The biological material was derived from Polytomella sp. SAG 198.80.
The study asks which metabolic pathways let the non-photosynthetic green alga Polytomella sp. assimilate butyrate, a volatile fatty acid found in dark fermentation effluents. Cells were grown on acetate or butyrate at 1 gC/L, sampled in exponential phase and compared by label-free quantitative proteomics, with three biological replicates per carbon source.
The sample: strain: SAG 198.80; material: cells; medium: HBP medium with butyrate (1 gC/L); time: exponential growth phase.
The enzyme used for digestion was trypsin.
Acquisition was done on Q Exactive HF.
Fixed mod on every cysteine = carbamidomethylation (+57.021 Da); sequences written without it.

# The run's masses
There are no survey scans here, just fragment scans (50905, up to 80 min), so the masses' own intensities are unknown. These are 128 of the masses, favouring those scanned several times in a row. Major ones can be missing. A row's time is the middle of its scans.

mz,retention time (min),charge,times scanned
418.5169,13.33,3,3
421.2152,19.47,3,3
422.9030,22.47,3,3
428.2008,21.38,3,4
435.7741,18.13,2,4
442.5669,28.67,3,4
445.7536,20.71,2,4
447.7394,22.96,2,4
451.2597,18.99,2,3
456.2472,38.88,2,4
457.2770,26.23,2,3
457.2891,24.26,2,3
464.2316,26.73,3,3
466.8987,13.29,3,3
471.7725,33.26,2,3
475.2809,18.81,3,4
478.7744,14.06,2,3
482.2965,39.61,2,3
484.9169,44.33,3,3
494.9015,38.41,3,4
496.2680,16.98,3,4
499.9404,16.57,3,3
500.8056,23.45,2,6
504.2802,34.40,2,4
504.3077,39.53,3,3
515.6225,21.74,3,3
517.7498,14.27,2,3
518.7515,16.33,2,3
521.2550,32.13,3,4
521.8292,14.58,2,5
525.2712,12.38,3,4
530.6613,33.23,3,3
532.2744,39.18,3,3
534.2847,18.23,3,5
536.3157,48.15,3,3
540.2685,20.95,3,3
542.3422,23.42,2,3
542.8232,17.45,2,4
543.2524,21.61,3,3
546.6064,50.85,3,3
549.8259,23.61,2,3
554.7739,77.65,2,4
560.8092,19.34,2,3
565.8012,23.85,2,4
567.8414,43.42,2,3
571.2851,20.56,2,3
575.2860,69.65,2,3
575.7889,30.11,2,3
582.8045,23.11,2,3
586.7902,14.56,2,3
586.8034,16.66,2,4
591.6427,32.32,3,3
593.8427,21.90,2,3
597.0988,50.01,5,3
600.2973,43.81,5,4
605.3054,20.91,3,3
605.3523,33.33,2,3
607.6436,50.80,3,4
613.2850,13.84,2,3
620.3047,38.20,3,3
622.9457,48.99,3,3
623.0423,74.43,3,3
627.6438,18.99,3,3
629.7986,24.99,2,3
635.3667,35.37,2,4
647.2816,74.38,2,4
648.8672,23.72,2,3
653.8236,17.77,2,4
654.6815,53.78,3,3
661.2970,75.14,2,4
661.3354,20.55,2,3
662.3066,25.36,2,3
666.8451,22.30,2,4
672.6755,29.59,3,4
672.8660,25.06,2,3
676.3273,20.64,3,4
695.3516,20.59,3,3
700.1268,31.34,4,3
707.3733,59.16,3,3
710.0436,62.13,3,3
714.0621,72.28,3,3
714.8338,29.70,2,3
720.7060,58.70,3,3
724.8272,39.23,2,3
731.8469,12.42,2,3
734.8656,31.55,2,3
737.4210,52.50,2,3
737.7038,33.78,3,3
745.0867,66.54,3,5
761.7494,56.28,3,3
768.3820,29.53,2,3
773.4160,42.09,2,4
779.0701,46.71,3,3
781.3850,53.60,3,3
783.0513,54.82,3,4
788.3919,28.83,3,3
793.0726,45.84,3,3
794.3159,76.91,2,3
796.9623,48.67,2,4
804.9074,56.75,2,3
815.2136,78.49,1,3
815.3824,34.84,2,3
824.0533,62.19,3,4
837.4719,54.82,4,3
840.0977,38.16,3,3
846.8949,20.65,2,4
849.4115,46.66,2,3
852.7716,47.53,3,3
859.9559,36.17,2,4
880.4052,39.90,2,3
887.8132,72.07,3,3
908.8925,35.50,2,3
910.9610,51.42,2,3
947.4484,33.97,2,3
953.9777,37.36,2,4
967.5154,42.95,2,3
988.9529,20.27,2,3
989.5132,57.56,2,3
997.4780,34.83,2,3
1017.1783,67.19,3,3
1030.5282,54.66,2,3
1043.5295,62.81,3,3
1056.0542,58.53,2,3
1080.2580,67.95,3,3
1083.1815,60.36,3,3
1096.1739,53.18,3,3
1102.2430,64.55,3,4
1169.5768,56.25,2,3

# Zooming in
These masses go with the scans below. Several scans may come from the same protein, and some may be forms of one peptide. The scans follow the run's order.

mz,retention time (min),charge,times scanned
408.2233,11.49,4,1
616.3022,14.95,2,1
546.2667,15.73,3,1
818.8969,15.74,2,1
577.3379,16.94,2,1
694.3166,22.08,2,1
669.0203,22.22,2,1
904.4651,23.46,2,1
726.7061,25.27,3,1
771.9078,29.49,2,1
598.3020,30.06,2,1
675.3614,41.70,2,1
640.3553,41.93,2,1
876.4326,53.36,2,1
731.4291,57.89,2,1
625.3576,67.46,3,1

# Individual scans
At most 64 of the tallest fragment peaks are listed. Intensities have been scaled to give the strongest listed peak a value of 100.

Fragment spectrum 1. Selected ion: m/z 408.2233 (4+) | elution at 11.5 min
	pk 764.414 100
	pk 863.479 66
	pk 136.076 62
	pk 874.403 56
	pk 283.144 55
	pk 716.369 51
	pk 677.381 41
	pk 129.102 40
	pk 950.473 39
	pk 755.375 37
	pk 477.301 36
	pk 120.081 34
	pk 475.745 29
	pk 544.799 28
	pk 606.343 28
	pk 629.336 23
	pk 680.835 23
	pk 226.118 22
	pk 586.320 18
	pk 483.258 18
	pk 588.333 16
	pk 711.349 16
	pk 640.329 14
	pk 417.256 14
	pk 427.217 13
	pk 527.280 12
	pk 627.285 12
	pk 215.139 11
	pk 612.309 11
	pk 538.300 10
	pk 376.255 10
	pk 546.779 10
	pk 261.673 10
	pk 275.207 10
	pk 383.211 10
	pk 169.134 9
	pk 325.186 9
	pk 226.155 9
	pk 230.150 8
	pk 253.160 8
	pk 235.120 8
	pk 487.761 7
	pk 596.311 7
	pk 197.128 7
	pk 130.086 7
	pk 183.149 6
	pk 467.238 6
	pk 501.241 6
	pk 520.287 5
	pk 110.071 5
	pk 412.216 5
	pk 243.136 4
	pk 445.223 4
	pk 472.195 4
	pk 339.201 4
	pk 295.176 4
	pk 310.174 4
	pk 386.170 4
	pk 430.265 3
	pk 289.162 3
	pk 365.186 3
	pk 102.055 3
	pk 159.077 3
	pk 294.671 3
Best match: LEPVVAAPHSPDNRK
Reliability: confident, 99%
Fragment annotation: 417.26 y3 | 629.34 y5 | 716.37 y6 | 427.22 y7++ | 950.47 y8 | 475.75 y8++ | 546.78 y10++ | 596.31 y11++ | 243.14 b2 | 129.10 y1-H2O | 130.09 y1-NH3 | 612.31 y5-NH3 | 215.14 a2 | 339.20 int(VAAP) | 102.06 E immonium | 110.07 H immonium
Likely co-fragmented peptide: YFPKPQVSAETTKK, charge 4, m/z 406.72; its peaks: 275.21 y2 | 376.26 y3 | 477.30 y4 | 606.34 y5 | 677.38 y6 | 764.41 y7 | 863.48 y8

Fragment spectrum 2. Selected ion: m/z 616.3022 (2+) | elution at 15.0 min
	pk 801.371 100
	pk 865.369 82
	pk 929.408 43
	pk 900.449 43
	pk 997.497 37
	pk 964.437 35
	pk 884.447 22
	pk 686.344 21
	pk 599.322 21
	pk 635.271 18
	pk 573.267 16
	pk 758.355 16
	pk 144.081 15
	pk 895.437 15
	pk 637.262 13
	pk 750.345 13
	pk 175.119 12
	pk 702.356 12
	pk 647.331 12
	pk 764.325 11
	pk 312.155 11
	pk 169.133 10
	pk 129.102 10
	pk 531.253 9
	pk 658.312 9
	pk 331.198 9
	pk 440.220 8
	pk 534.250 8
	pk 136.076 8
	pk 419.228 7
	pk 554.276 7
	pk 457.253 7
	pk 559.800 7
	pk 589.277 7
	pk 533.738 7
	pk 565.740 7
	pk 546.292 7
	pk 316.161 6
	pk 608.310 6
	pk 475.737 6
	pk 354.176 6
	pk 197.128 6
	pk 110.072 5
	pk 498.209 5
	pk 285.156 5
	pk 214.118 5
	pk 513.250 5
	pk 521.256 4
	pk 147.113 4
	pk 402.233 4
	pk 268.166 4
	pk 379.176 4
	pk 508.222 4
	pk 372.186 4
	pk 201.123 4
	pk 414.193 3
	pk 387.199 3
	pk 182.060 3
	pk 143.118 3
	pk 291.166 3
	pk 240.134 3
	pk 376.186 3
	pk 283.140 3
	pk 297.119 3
Best match: VAPVDIEEGM[Oxidation]R
Reliability: confident, 99%
Fragment annotation: 175.12 y1 | 379.18 y3 | 508.22 y4 | 637.26 y5 | 750.35 y6 | 865.37 y7 | 964.44 y8 | 531.25 y9++ | 268.17 b3 | 573.27 y5-CH4SO | 686.34 y6-CH4SO | 801.37 y7-CH4SO | 900.45 y8-CH4SO | 997.50 y9-CH4SO | 143.12 a2 | 312.16 int(PVD)
Likely co-fragmented peptide: KVTVTKDDSIILDGAGSK, charge 3, m/z 616.34; its peaks: 147.11 y1 | 291.17 y3 | 419.23 y5 | 534.25 y6 | 647.33 y7

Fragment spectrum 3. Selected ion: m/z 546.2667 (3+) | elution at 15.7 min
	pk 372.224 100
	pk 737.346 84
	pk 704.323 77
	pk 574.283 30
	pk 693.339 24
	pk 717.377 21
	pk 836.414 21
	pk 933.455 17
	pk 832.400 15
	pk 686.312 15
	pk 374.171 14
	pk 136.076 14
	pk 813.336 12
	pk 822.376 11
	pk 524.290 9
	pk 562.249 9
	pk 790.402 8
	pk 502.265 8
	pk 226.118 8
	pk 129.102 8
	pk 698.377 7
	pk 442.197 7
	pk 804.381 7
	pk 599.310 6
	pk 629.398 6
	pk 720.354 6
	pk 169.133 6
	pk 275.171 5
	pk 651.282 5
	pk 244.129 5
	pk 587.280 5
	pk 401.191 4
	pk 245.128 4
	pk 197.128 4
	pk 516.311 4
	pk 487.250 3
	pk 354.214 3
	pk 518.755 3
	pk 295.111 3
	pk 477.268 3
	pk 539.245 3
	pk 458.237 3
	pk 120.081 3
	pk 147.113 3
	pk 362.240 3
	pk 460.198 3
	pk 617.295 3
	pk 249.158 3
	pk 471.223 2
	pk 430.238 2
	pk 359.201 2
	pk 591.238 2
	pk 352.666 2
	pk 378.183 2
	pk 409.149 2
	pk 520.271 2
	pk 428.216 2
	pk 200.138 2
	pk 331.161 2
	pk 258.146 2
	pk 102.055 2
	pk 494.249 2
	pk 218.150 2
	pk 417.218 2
Best match: SDKPFEPVYSDPGAK
Reliability: confident, 99%
Fragment annotation: 147.11 y1 | 218.15 y2 | 275.17 y3 | 372.22 y4 | 487.25 y5 | 244.13 y5++ | 574.28 y6 | 737.35 y7 | 836.41 y8 | 331.16 b3 | 428.22 b4 | 704.32 b6 | 352.67 b6++ | 401.19 b7++ | 129.10 y1-H2O | 200.14 y2-H2O | 258.15 y3-NH3 | 354.21 y4-H2O | 686.31 b6-H2O | 169.13 int(PV-CO) | 197.13 int(PV) | 226.12 int(PGA) | 245.13 int(PF) | 374.17 int(PFE) | 471.22 int(PFEP) | 502.27 int(KPFE) | 562.25 int(PVYSD) | 102.06 E immonium | 120.08 F immonium | 136.08 Y immonium

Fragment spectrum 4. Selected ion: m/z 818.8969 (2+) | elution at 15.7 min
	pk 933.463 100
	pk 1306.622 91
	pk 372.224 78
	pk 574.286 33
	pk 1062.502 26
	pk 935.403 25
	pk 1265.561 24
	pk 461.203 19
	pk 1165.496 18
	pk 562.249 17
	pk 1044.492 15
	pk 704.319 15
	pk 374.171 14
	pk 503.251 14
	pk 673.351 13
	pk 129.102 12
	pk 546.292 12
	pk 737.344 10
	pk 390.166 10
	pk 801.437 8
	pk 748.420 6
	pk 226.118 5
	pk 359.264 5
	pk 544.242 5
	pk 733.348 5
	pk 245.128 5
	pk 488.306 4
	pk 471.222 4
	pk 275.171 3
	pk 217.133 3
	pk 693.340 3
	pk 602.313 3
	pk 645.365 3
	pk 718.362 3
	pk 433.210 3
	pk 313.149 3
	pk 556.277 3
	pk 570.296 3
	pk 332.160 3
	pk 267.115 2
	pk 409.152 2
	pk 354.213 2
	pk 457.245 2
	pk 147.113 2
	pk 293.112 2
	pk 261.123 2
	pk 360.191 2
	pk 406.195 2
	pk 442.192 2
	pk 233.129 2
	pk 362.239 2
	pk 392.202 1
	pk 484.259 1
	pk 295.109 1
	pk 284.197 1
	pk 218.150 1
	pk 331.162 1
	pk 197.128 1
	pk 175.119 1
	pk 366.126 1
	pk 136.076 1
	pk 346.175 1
The same neutral mass as scan 3, in a different charge state and at about the same time. Shared peaks include that scan's b3, b6, y1, y2, y3, y4, y6 and y7.
Best match: SDKPFEPVYSDPGAK
Reliability: confident, 99%
Fragment annotation: 147.11 y1 | 218.15 y2 | 275.17 y3 | 372.22 y4 | 574.29 y6 | 737.34 y7 | 933.46 y9 | 1062.50 y10 | 1306.62 y12 | 331.16 b3 | 704.32 b6 | 1265.56 b11 | 129.10 y1-H2O | 354.21 y4-H2O | 556.28 y6-H2O | 1044.49 y10-H2O | 313.15 b3-H2O | 197.13 int(PV) | 217.13 int(PF-CO) | 226.12 int(PGA) | 245.13 int(PF) | 360.19 int(PVY) | 366.13 int(YSD) | 374.17 int(PFE) | 471.22 int(PFEP) | 562.25 int(PVYSD) | 136.08 Y immonium

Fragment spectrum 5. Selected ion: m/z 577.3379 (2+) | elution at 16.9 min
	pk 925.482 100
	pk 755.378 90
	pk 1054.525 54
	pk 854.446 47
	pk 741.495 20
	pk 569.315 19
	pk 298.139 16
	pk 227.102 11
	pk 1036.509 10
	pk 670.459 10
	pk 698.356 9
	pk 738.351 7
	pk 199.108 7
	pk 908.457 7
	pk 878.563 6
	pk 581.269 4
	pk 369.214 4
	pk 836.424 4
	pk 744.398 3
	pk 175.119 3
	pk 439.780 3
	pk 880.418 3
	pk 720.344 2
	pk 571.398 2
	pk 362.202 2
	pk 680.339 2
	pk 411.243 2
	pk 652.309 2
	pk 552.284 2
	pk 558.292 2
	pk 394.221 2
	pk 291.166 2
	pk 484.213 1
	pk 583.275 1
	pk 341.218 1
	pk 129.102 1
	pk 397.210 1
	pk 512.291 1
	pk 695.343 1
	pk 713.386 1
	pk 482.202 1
Best match: SSTHAVLVALR
Reliability: fairly confident, 90%
Fragment annotation: 175.12 y1 | 571.40 y5 | 670.46 y6 | 741.50 y7 | 878.56 y8 | 439.78 y8++ | 484.21 b5 | 583.28 b6

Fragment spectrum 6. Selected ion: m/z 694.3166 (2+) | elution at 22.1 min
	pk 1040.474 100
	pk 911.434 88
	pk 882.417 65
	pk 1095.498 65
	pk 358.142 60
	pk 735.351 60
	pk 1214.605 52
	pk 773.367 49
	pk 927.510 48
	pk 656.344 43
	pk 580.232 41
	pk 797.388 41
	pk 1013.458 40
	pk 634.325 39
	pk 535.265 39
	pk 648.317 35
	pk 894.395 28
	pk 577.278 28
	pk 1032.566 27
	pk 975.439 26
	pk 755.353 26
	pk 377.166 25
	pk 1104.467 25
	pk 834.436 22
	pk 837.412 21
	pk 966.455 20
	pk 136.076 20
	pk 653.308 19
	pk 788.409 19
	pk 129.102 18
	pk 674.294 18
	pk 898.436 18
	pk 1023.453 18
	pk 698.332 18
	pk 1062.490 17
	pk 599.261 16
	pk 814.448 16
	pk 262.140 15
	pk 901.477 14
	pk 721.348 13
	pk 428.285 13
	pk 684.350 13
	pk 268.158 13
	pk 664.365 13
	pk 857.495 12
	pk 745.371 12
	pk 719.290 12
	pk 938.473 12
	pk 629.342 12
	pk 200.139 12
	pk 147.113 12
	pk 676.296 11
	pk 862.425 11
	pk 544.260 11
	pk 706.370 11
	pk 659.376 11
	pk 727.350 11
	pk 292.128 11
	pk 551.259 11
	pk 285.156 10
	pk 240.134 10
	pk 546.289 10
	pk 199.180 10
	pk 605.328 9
Best match: YQEEMTEVVMK isolated at M+1
Reliability: fairly confident, 85%
Fragment annotation: 147.11 y1 | 605.33 y5 | 706.37 y6 | 837.41 y7 | 966.46 y8 | 1095.50 y9 | 292.13 b2 | 129.10 y1-H2O | 136.08 Y immonium

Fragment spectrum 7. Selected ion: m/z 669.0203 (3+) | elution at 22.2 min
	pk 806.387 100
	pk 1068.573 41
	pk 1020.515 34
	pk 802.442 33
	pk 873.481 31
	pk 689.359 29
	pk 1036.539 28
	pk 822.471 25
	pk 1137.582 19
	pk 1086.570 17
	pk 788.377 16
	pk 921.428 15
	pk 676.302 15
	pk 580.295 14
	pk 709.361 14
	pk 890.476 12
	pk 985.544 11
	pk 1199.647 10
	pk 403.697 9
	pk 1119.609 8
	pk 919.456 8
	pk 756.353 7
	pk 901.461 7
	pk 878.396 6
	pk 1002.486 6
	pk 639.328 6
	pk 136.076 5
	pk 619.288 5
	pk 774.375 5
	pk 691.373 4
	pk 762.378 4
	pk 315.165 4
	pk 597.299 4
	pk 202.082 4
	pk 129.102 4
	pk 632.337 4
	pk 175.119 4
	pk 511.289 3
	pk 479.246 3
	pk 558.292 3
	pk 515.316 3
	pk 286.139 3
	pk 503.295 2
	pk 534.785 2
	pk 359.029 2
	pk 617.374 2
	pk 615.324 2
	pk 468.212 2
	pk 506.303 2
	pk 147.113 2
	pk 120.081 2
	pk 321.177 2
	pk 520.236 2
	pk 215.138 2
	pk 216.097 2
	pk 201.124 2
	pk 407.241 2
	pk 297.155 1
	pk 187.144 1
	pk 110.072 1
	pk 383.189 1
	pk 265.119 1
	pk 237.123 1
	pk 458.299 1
Best match: KPSPTPTLYTLPETGTSSK
Reliability: confident, 99%
Fragment annotation: 147.11 y1 | 321.18 y3 | 479.25 y5 | 580.30 y6 | 806.39 y8 | 403.70 y8++ | 919.46 y9 | 1020.52 y10 | 511.29 b5 | 822.47 b8 | 985.54 b9 | 1086.57 b10 | 1199.65 b11 | 129.10 y1-H2O | 788.38 y8-H2O | 901.46 y9-H2O | 691.37 b7-H2O | 1068.57 b10-H2O | 534.79 b10-H2O++ | 187.14 int(TL-CO) | 215.14 int(TL) | 237.12 int(YT-CO) | 265.12 int(YT) | 286.14 int(SPT) | 383.19 int(PSPT) | 136.08 Y immonium

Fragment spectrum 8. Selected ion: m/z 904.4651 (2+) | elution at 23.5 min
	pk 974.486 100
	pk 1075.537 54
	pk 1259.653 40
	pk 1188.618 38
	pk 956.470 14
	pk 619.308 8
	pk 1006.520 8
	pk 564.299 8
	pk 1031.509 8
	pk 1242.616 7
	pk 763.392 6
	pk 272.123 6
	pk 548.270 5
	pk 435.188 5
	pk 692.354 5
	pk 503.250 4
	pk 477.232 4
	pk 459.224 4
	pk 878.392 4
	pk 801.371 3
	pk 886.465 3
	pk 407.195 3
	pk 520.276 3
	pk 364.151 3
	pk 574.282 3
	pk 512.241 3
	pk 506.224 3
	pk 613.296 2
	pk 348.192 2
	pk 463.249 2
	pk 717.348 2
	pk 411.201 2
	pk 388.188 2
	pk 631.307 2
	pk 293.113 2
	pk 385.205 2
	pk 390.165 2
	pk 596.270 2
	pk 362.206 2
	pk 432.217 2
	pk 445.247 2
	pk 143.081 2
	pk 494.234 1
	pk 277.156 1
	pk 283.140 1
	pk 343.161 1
Best match: unidentified

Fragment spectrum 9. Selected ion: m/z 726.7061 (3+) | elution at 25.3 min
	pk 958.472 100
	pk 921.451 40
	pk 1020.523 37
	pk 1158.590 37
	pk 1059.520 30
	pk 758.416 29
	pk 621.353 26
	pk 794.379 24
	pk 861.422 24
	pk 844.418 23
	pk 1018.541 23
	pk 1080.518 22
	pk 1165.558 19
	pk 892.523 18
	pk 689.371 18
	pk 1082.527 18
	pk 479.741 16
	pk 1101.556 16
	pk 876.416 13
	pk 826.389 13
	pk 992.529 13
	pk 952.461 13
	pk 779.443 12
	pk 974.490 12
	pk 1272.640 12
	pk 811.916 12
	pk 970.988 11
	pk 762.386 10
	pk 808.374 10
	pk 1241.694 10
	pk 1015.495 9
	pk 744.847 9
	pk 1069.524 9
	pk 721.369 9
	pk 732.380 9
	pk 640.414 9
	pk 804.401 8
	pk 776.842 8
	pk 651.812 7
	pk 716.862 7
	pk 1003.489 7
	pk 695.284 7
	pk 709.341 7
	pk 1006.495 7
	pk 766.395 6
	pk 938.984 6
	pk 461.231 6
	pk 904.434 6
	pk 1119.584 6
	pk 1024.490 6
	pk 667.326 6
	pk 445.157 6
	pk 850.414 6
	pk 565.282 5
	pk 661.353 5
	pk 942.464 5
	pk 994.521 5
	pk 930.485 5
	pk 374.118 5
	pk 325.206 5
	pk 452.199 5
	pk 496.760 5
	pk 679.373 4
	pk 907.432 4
Best match: ILANHSNNGVVTPGDNIWTR
Reliability: fairly confident, 90%
Fragment annotation: 689.37 y5 | 804.40 y6 | 861.42 y7 | 958.47 y8 | 479.74 y8++ | 1059.52 y9 | 1158.59 y10 | 921.45 b9 | 461.23 b9++ | 1020.52 b10 | 1119.58 b11 | 732.38 b7-H2O | 904.43 b9-NH3 | 1003.49 b10-NH3 | 992.53 a10

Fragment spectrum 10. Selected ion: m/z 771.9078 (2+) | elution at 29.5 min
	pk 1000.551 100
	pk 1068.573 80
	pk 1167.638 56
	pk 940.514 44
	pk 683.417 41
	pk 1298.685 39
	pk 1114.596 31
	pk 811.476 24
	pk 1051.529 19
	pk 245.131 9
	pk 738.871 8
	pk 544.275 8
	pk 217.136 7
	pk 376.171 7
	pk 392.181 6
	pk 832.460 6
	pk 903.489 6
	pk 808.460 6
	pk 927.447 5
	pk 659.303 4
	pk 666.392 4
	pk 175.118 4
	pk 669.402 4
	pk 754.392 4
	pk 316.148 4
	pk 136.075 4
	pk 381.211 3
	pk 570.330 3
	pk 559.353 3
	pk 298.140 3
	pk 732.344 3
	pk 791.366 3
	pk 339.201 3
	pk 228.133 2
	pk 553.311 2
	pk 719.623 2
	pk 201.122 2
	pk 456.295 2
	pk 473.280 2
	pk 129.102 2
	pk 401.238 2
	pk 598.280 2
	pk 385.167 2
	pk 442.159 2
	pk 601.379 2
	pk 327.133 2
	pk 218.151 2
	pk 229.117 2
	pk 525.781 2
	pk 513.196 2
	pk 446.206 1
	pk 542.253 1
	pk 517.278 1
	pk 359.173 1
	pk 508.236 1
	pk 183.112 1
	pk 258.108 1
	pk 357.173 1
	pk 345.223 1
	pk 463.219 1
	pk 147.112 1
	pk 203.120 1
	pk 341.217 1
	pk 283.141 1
Best match: MIMVQEQPLQVAR
Reliability: confident, 99%
Fragment annotation: 175.12 y1 | 345.22 y3 | 473.28 y4 | 683.42 y6 | 811.48 y7 | 940.51 y8 | 1068.57 y9 | 1167.64 y10 | 1298.69 y11 | 245.13 b2 | 376.17 b3 | 732.34 b6 | 666.39 y6-NH3 | 525.78 y9-H2O++ | 217.14 a2 | 228.13 int(VQ) | 258.11 int(QE) | 339.20 int(QPL) | 341.22 int(LQV) | 357.17 int(VQE) | 359.17 int(MVQ)

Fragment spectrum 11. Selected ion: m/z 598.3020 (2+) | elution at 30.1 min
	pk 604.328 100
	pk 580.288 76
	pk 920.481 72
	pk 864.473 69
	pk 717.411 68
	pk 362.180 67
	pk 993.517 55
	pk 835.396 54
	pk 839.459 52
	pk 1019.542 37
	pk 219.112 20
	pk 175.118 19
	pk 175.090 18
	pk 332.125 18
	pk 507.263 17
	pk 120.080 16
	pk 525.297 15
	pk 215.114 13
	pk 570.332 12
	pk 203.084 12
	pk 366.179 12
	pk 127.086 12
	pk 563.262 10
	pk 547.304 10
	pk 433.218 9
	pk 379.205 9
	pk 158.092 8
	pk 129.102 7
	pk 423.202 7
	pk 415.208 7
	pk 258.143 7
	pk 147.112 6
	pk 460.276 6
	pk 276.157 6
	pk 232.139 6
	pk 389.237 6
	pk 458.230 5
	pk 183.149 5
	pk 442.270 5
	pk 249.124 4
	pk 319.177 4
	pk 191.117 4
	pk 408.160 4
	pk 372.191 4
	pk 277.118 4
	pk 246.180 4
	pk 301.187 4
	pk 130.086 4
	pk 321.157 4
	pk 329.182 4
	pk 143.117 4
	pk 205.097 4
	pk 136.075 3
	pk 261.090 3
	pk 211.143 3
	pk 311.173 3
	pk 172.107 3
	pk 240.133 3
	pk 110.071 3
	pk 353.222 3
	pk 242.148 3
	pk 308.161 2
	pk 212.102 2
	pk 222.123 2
Best match: AMEFIGSAIEK
Reliability: confident, 99%
Fragment annotation: 147.11 y1 | 276.16 y2 | 389.24 y3 | 460.28 y4 | 547.30 y5 | 604.33 y6 | 717.41 y7 | 864.47 y8 | 993.52 y9 | 203.08 b2 | 332.13 b3 | 129.10 y1-H2O | 130.09 y1-NH3 | 258.14 y2-H2O | 442.27 y4-H2O | 175.09 a2 | 329.18 int(IGSA) | 408.16 int(MEF) | 120.08 F immonium

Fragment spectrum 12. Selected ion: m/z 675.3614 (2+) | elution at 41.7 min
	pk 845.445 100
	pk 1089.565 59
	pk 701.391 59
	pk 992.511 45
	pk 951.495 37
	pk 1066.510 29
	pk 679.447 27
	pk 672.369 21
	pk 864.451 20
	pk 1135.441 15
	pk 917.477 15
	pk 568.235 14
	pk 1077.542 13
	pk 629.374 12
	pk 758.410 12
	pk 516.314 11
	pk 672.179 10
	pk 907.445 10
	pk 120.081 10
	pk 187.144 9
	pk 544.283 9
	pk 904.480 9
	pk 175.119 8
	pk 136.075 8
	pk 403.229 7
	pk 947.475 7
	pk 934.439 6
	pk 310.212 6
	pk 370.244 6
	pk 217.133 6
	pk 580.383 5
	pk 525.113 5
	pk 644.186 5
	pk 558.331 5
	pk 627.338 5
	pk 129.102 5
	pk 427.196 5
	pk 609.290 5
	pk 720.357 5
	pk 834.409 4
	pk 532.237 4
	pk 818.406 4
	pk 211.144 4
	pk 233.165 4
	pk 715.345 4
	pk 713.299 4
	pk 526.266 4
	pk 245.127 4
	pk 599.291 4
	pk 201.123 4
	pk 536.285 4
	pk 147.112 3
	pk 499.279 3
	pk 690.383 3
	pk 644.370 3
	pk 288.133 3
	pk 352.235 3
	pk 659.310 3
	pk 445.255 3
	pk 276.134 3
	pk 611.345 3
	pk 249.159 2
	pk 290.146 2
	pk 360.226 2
Best match: FLPFSEAIAQAR
Reliability: confident, 99%
Fragment annotation: 175.12 y1 | 445.26 y4 | 558.33 y5 | 629.37 y6 | 758.41 y7 | 845.45 y8 | 992.51 y9 | 1089.57 y10 | 536.29 y10-H2O++ | 233.17 a2 | 532.24 int(PFSEA) | 120.08 F immonium

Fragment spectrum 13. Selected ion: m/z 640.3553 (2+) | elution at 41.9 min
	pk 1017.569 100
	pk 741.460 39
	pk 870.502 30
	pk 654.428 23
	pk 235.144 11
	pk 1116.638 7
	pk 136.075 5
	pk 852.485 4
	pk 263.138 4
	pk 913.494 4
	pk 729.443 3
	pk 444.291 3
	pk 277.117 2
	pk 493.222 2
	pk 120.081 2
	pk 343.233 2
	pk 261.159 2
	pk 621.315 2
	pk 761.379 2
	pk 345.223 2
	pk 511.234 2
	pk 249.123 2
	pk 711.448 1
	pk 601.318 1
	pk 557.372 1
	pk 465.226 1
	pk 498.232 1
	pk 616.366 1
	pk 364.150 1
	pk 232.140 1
Best match: YVFESPLVIGR
Reliability: confident, 99%
Fragment annotation: 232.14 y2 | 345.22 y3 | 444.29 y4 | 557.37 y5 | 654.43 y6 | 741.46 y7 | 870.50 y8 | 1017.57 y9 | 1116.64 y10 | 263.14 b2 | 852.49 y8-H2O | 235.14 a2 | 249.12 int(FE-CO) | 277.12 int(FE) | 364.15 int(FES) | 120.08 F immonium | 136.08 Y immonium

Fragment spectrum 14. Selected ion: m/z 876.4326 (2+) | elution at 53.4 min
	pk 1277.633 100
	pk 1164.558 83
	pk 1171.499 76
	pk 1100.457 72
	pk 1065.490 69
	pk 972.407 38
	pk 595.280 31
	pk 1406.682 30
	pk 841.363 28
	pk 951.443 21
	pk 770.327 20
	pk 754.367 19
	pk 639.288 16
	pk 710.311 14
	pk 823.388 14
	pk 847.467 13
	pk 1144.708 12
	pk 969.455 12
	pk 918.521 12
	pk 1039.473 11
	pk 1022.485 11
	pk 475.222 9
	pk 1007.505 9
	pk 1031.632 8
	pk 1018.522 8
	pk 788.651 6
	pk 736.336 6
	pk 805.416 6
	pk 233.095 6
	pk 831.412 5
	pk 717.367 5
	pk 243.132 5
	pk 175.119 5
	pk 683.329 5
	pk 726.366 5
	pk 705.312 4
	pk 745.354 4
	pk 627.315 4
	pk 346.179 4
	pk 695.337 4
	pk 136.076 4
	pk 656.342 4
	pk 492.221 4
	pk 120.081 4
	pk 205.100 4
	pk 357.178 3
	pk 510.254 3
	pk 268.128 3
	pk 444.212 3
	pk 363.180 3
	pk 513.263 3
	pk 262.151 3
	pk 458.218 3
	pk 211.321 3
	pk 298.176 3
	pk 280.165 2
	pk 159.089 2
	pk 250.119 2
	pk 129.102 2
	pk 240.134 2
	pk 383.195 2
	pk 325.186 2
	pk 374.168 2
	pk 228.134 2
Best match: TMLEIVNQLDGFESR
Reliability: confident, 99%
Fragment annotation: 175.12 y1 | 262.15 y2 | 595.28 y5 | 710.31 y6 | 823.39 y7 | 951.44 y8 | 1065.49 y9 | 1164.56 y10 | 1277.63 y11 | 1406.68 y12 | 233.10 b2 | 346.18 b3 | 475.22 b4 | 374.17 y3-NH3 | 695.34 y12-NH3++ | 205.10 a2 | 243.13 int(LE) | 357.18 int(QLD) | 120.08 F immonium

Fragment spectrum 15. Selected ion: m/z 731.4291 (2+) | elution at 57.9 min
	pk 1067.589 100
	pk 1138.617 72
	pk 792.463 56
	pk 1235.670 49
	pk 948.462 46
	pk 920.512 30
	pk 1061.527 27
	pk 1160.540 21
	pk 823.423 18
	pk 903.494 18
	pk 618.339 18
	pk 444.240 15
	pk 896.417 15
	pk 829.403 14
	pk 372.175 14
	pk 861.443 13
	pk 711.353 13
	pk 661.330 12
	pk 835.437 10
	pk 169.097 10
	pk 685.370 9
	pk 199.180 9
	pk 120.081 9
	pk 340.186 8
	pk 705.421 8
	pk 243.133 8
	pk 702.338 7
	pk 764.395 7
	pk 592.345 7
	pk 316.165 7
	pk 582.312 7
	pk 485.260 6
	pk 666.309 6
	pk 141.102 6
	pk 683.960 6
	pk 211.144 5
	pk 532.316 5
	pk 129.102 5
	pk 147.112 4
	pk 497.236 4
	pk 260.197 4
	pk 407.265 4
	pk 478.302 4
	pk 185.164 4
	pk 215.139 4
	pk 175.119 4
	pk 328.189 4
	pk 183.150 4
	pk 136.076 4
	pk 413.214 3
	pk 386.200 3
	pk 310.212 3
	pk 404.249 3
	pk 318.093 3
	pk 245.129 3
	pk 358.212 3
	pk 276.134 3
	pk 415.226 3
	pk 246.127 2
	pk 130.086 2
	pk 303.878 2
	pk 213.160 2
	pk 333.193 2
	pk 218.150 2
Best match: IIPAFQSLNAFLK
Reliability: confident, 99%
Fragment annotation: 147.11 y1 | 260.20 y2 | 407.27 y3 | 478.30 y4 | 592.35 y5 | 705.42 y6 | 792.46 y7 | 920.51 y8 | 1067.59 y9 | 1138.62 y10 | 1235.67 y11 | 618.34 y11++ | 129.10 y1-H2O | 130.09 y1-NH3 | 903.49 y8-NH3 | 199.18 a2 | 141.10 int(PA-CO) | 169.10 int(PA) | 183.15 int(IP-CO) | 211.14 int(IP) | 276.13 int(FQ) | 316.17 int(PAF) | 386.20 int(SLNA) | 120.08 F immonium

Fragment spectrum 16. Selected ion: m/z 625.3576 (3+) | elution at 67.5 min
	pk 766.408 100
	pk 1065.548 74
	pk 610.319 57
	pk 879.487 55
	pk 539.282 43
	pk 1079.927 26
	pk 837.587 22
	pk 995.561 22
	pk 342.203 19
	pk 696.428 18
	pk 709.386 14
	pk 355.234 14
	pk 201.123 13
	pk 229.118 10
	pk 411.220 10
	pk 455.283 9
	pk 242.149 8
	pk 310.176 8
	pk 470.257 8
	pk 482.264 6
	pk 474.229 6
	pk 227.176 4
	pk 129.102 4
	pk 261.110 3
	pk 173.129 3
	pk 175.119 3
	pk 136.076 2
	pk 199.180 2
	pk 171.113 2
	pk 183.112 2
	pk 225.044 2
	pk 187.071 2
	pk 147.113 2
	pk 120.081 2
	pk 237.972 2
Best match: DLILQIIGEIGVAGATYK
Reliability: confident, 99%
Fragment annotation: 147.11 y1 | 310.18 y2 | 411.22 y3 | 482.26 y4 | 539.28 y5 | 610.32 y6 | 709.39 y7 | 766.41 y8 | 879.49 y9 | 1065.55 y11 | 229.12 b2 | 342.20 b3 | 455.28 b4 | 696.43 b6 | 129.10 y1-H2O | 201.12 a2 | 171.11 int(IG) | 187.07 int(GE) | 199.18 int(LI-CO) | 227.18 int(LI) | 242.15 int(LQ) | 355.23 int(ILQ) | 136.08 Y immonium

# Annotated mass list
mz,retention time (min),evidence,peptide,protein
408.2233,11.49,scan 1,LEPVVAAPHSPDNRK,Aconitase/3-isopropylmalate dehydratase large subunit alpha/beta/alpha domain-containing protein (A0A7S0YKB9)
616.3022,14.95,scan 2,VAPVDIEEGM[Oxidation]R,AAA+ ATPase domain-containing protein (A0A7S0YRT6)
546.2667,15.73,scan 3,SDKPFEPVYSDPGAK,Aconitase/3-isopropylmalate dehydratase large subunit alpha/beta/alpha domain-containing protein (A0A7S0YKB9)
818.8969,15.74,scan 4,SDKPFEPVYSDPGAK,Aconitase/3-isopropylmalate dehydratase large subunit alpha/beta/alpha domain-containing protein (A0A7S0YKB9)
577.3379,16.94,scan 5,SSTHAVLVALR,Proteasome subunit alpha type (A0A7S0V2Z9)
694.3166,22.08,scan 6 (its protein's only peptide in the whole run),YQEEMTEVVMK isolated at M+1,phosphoribosylaminoimidazole carboxylase (A0A7S0VHZ4) (rests on one peptide)
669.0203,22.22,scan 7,KPSPTPTLYTLPETGTSSK,Sphingosine-1-phosphate lyase (A0A7S0UW37)
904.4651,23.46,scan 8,unlabelled,-
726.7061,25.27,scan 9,ILANHSNNGVVTPGDNIWTR,Aconitase/3-isopropylmalate dehydratase large subunit alpha/beta/alpha domain-containing protein (A0A7S0YKB9)
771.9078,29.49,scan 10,MIMVQEQPLQVAR,AAA+ ATPase domain-containing protein (A0A7S0YRT6)
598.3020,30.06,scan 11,AMEFIGSAIEK,Aconitase/3-isopropylmalate dehydratase large subunit alpha/beta/alpha domain-containing protein (A0A7S0YKB9)
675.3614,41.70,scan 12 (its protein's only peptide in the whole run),FLPFSEAIAQAR,Uncharacterized protein (A0A7S0VKX9) (rests on one peptide)
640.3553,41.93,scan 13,YVFESPLVIGR,Proteasome subunit alpha type (A0A7S0V2Z9)
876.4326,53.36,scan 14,TMLEIVNQLDGFESR,AAA+ ATPase domain-containing protein (A0A7S0YRT6)
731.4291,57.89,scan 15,IIPAFQSLNAFLK,Sphingosine-1-phosphate lyase (A0A7S0UW37)
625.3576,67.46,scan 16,DLILQIIGEIGVAGATYK,Aconitase/3-isopropylmalate dehydratase large subunit alpha/beta/alpha domain-containing protein (A0A7S0YKB9)

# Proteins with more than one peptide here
- Scans 1, 3, 4, 9, 11 and 16: 5 peptides of Aconitase/3-isopropylmalate dehydratase large subunit alpha/beta/alpha domain-containing protein (PPAR00522_LOCUS15009, A0A7S0YKB9, Polytomella parva). These scans cover residues 48-67, 228-256, 293-307 and 319-333 of its 483 residues.
- Scans 2, 10 and 14: 3 peptides of AAA+ ATPase domain-containing protein (PPAR00522_LOCUS17297, A0A7S0YRT6, Polytomella parva). These scans cover residues 76-88, 120-130 and 289-303 of its 424 residues.
- Scans 5 and 13: 2 peptides of Proteasome subunit alpha type (PPAR00522_LOCUS9198, A0A7S0V2Z9, Polytomella parva). These scans cover residues 40-50 and 97-107 of its 143 residues.
- Scans 7 and 15: 2 peptides of Sphingosine-1-phosphate lyase (PPAR00522_LOCUS6480, A0A7S0UW37, Polytomella parva). These scans cover residues 51-63 and 131-149 of its 284 residues.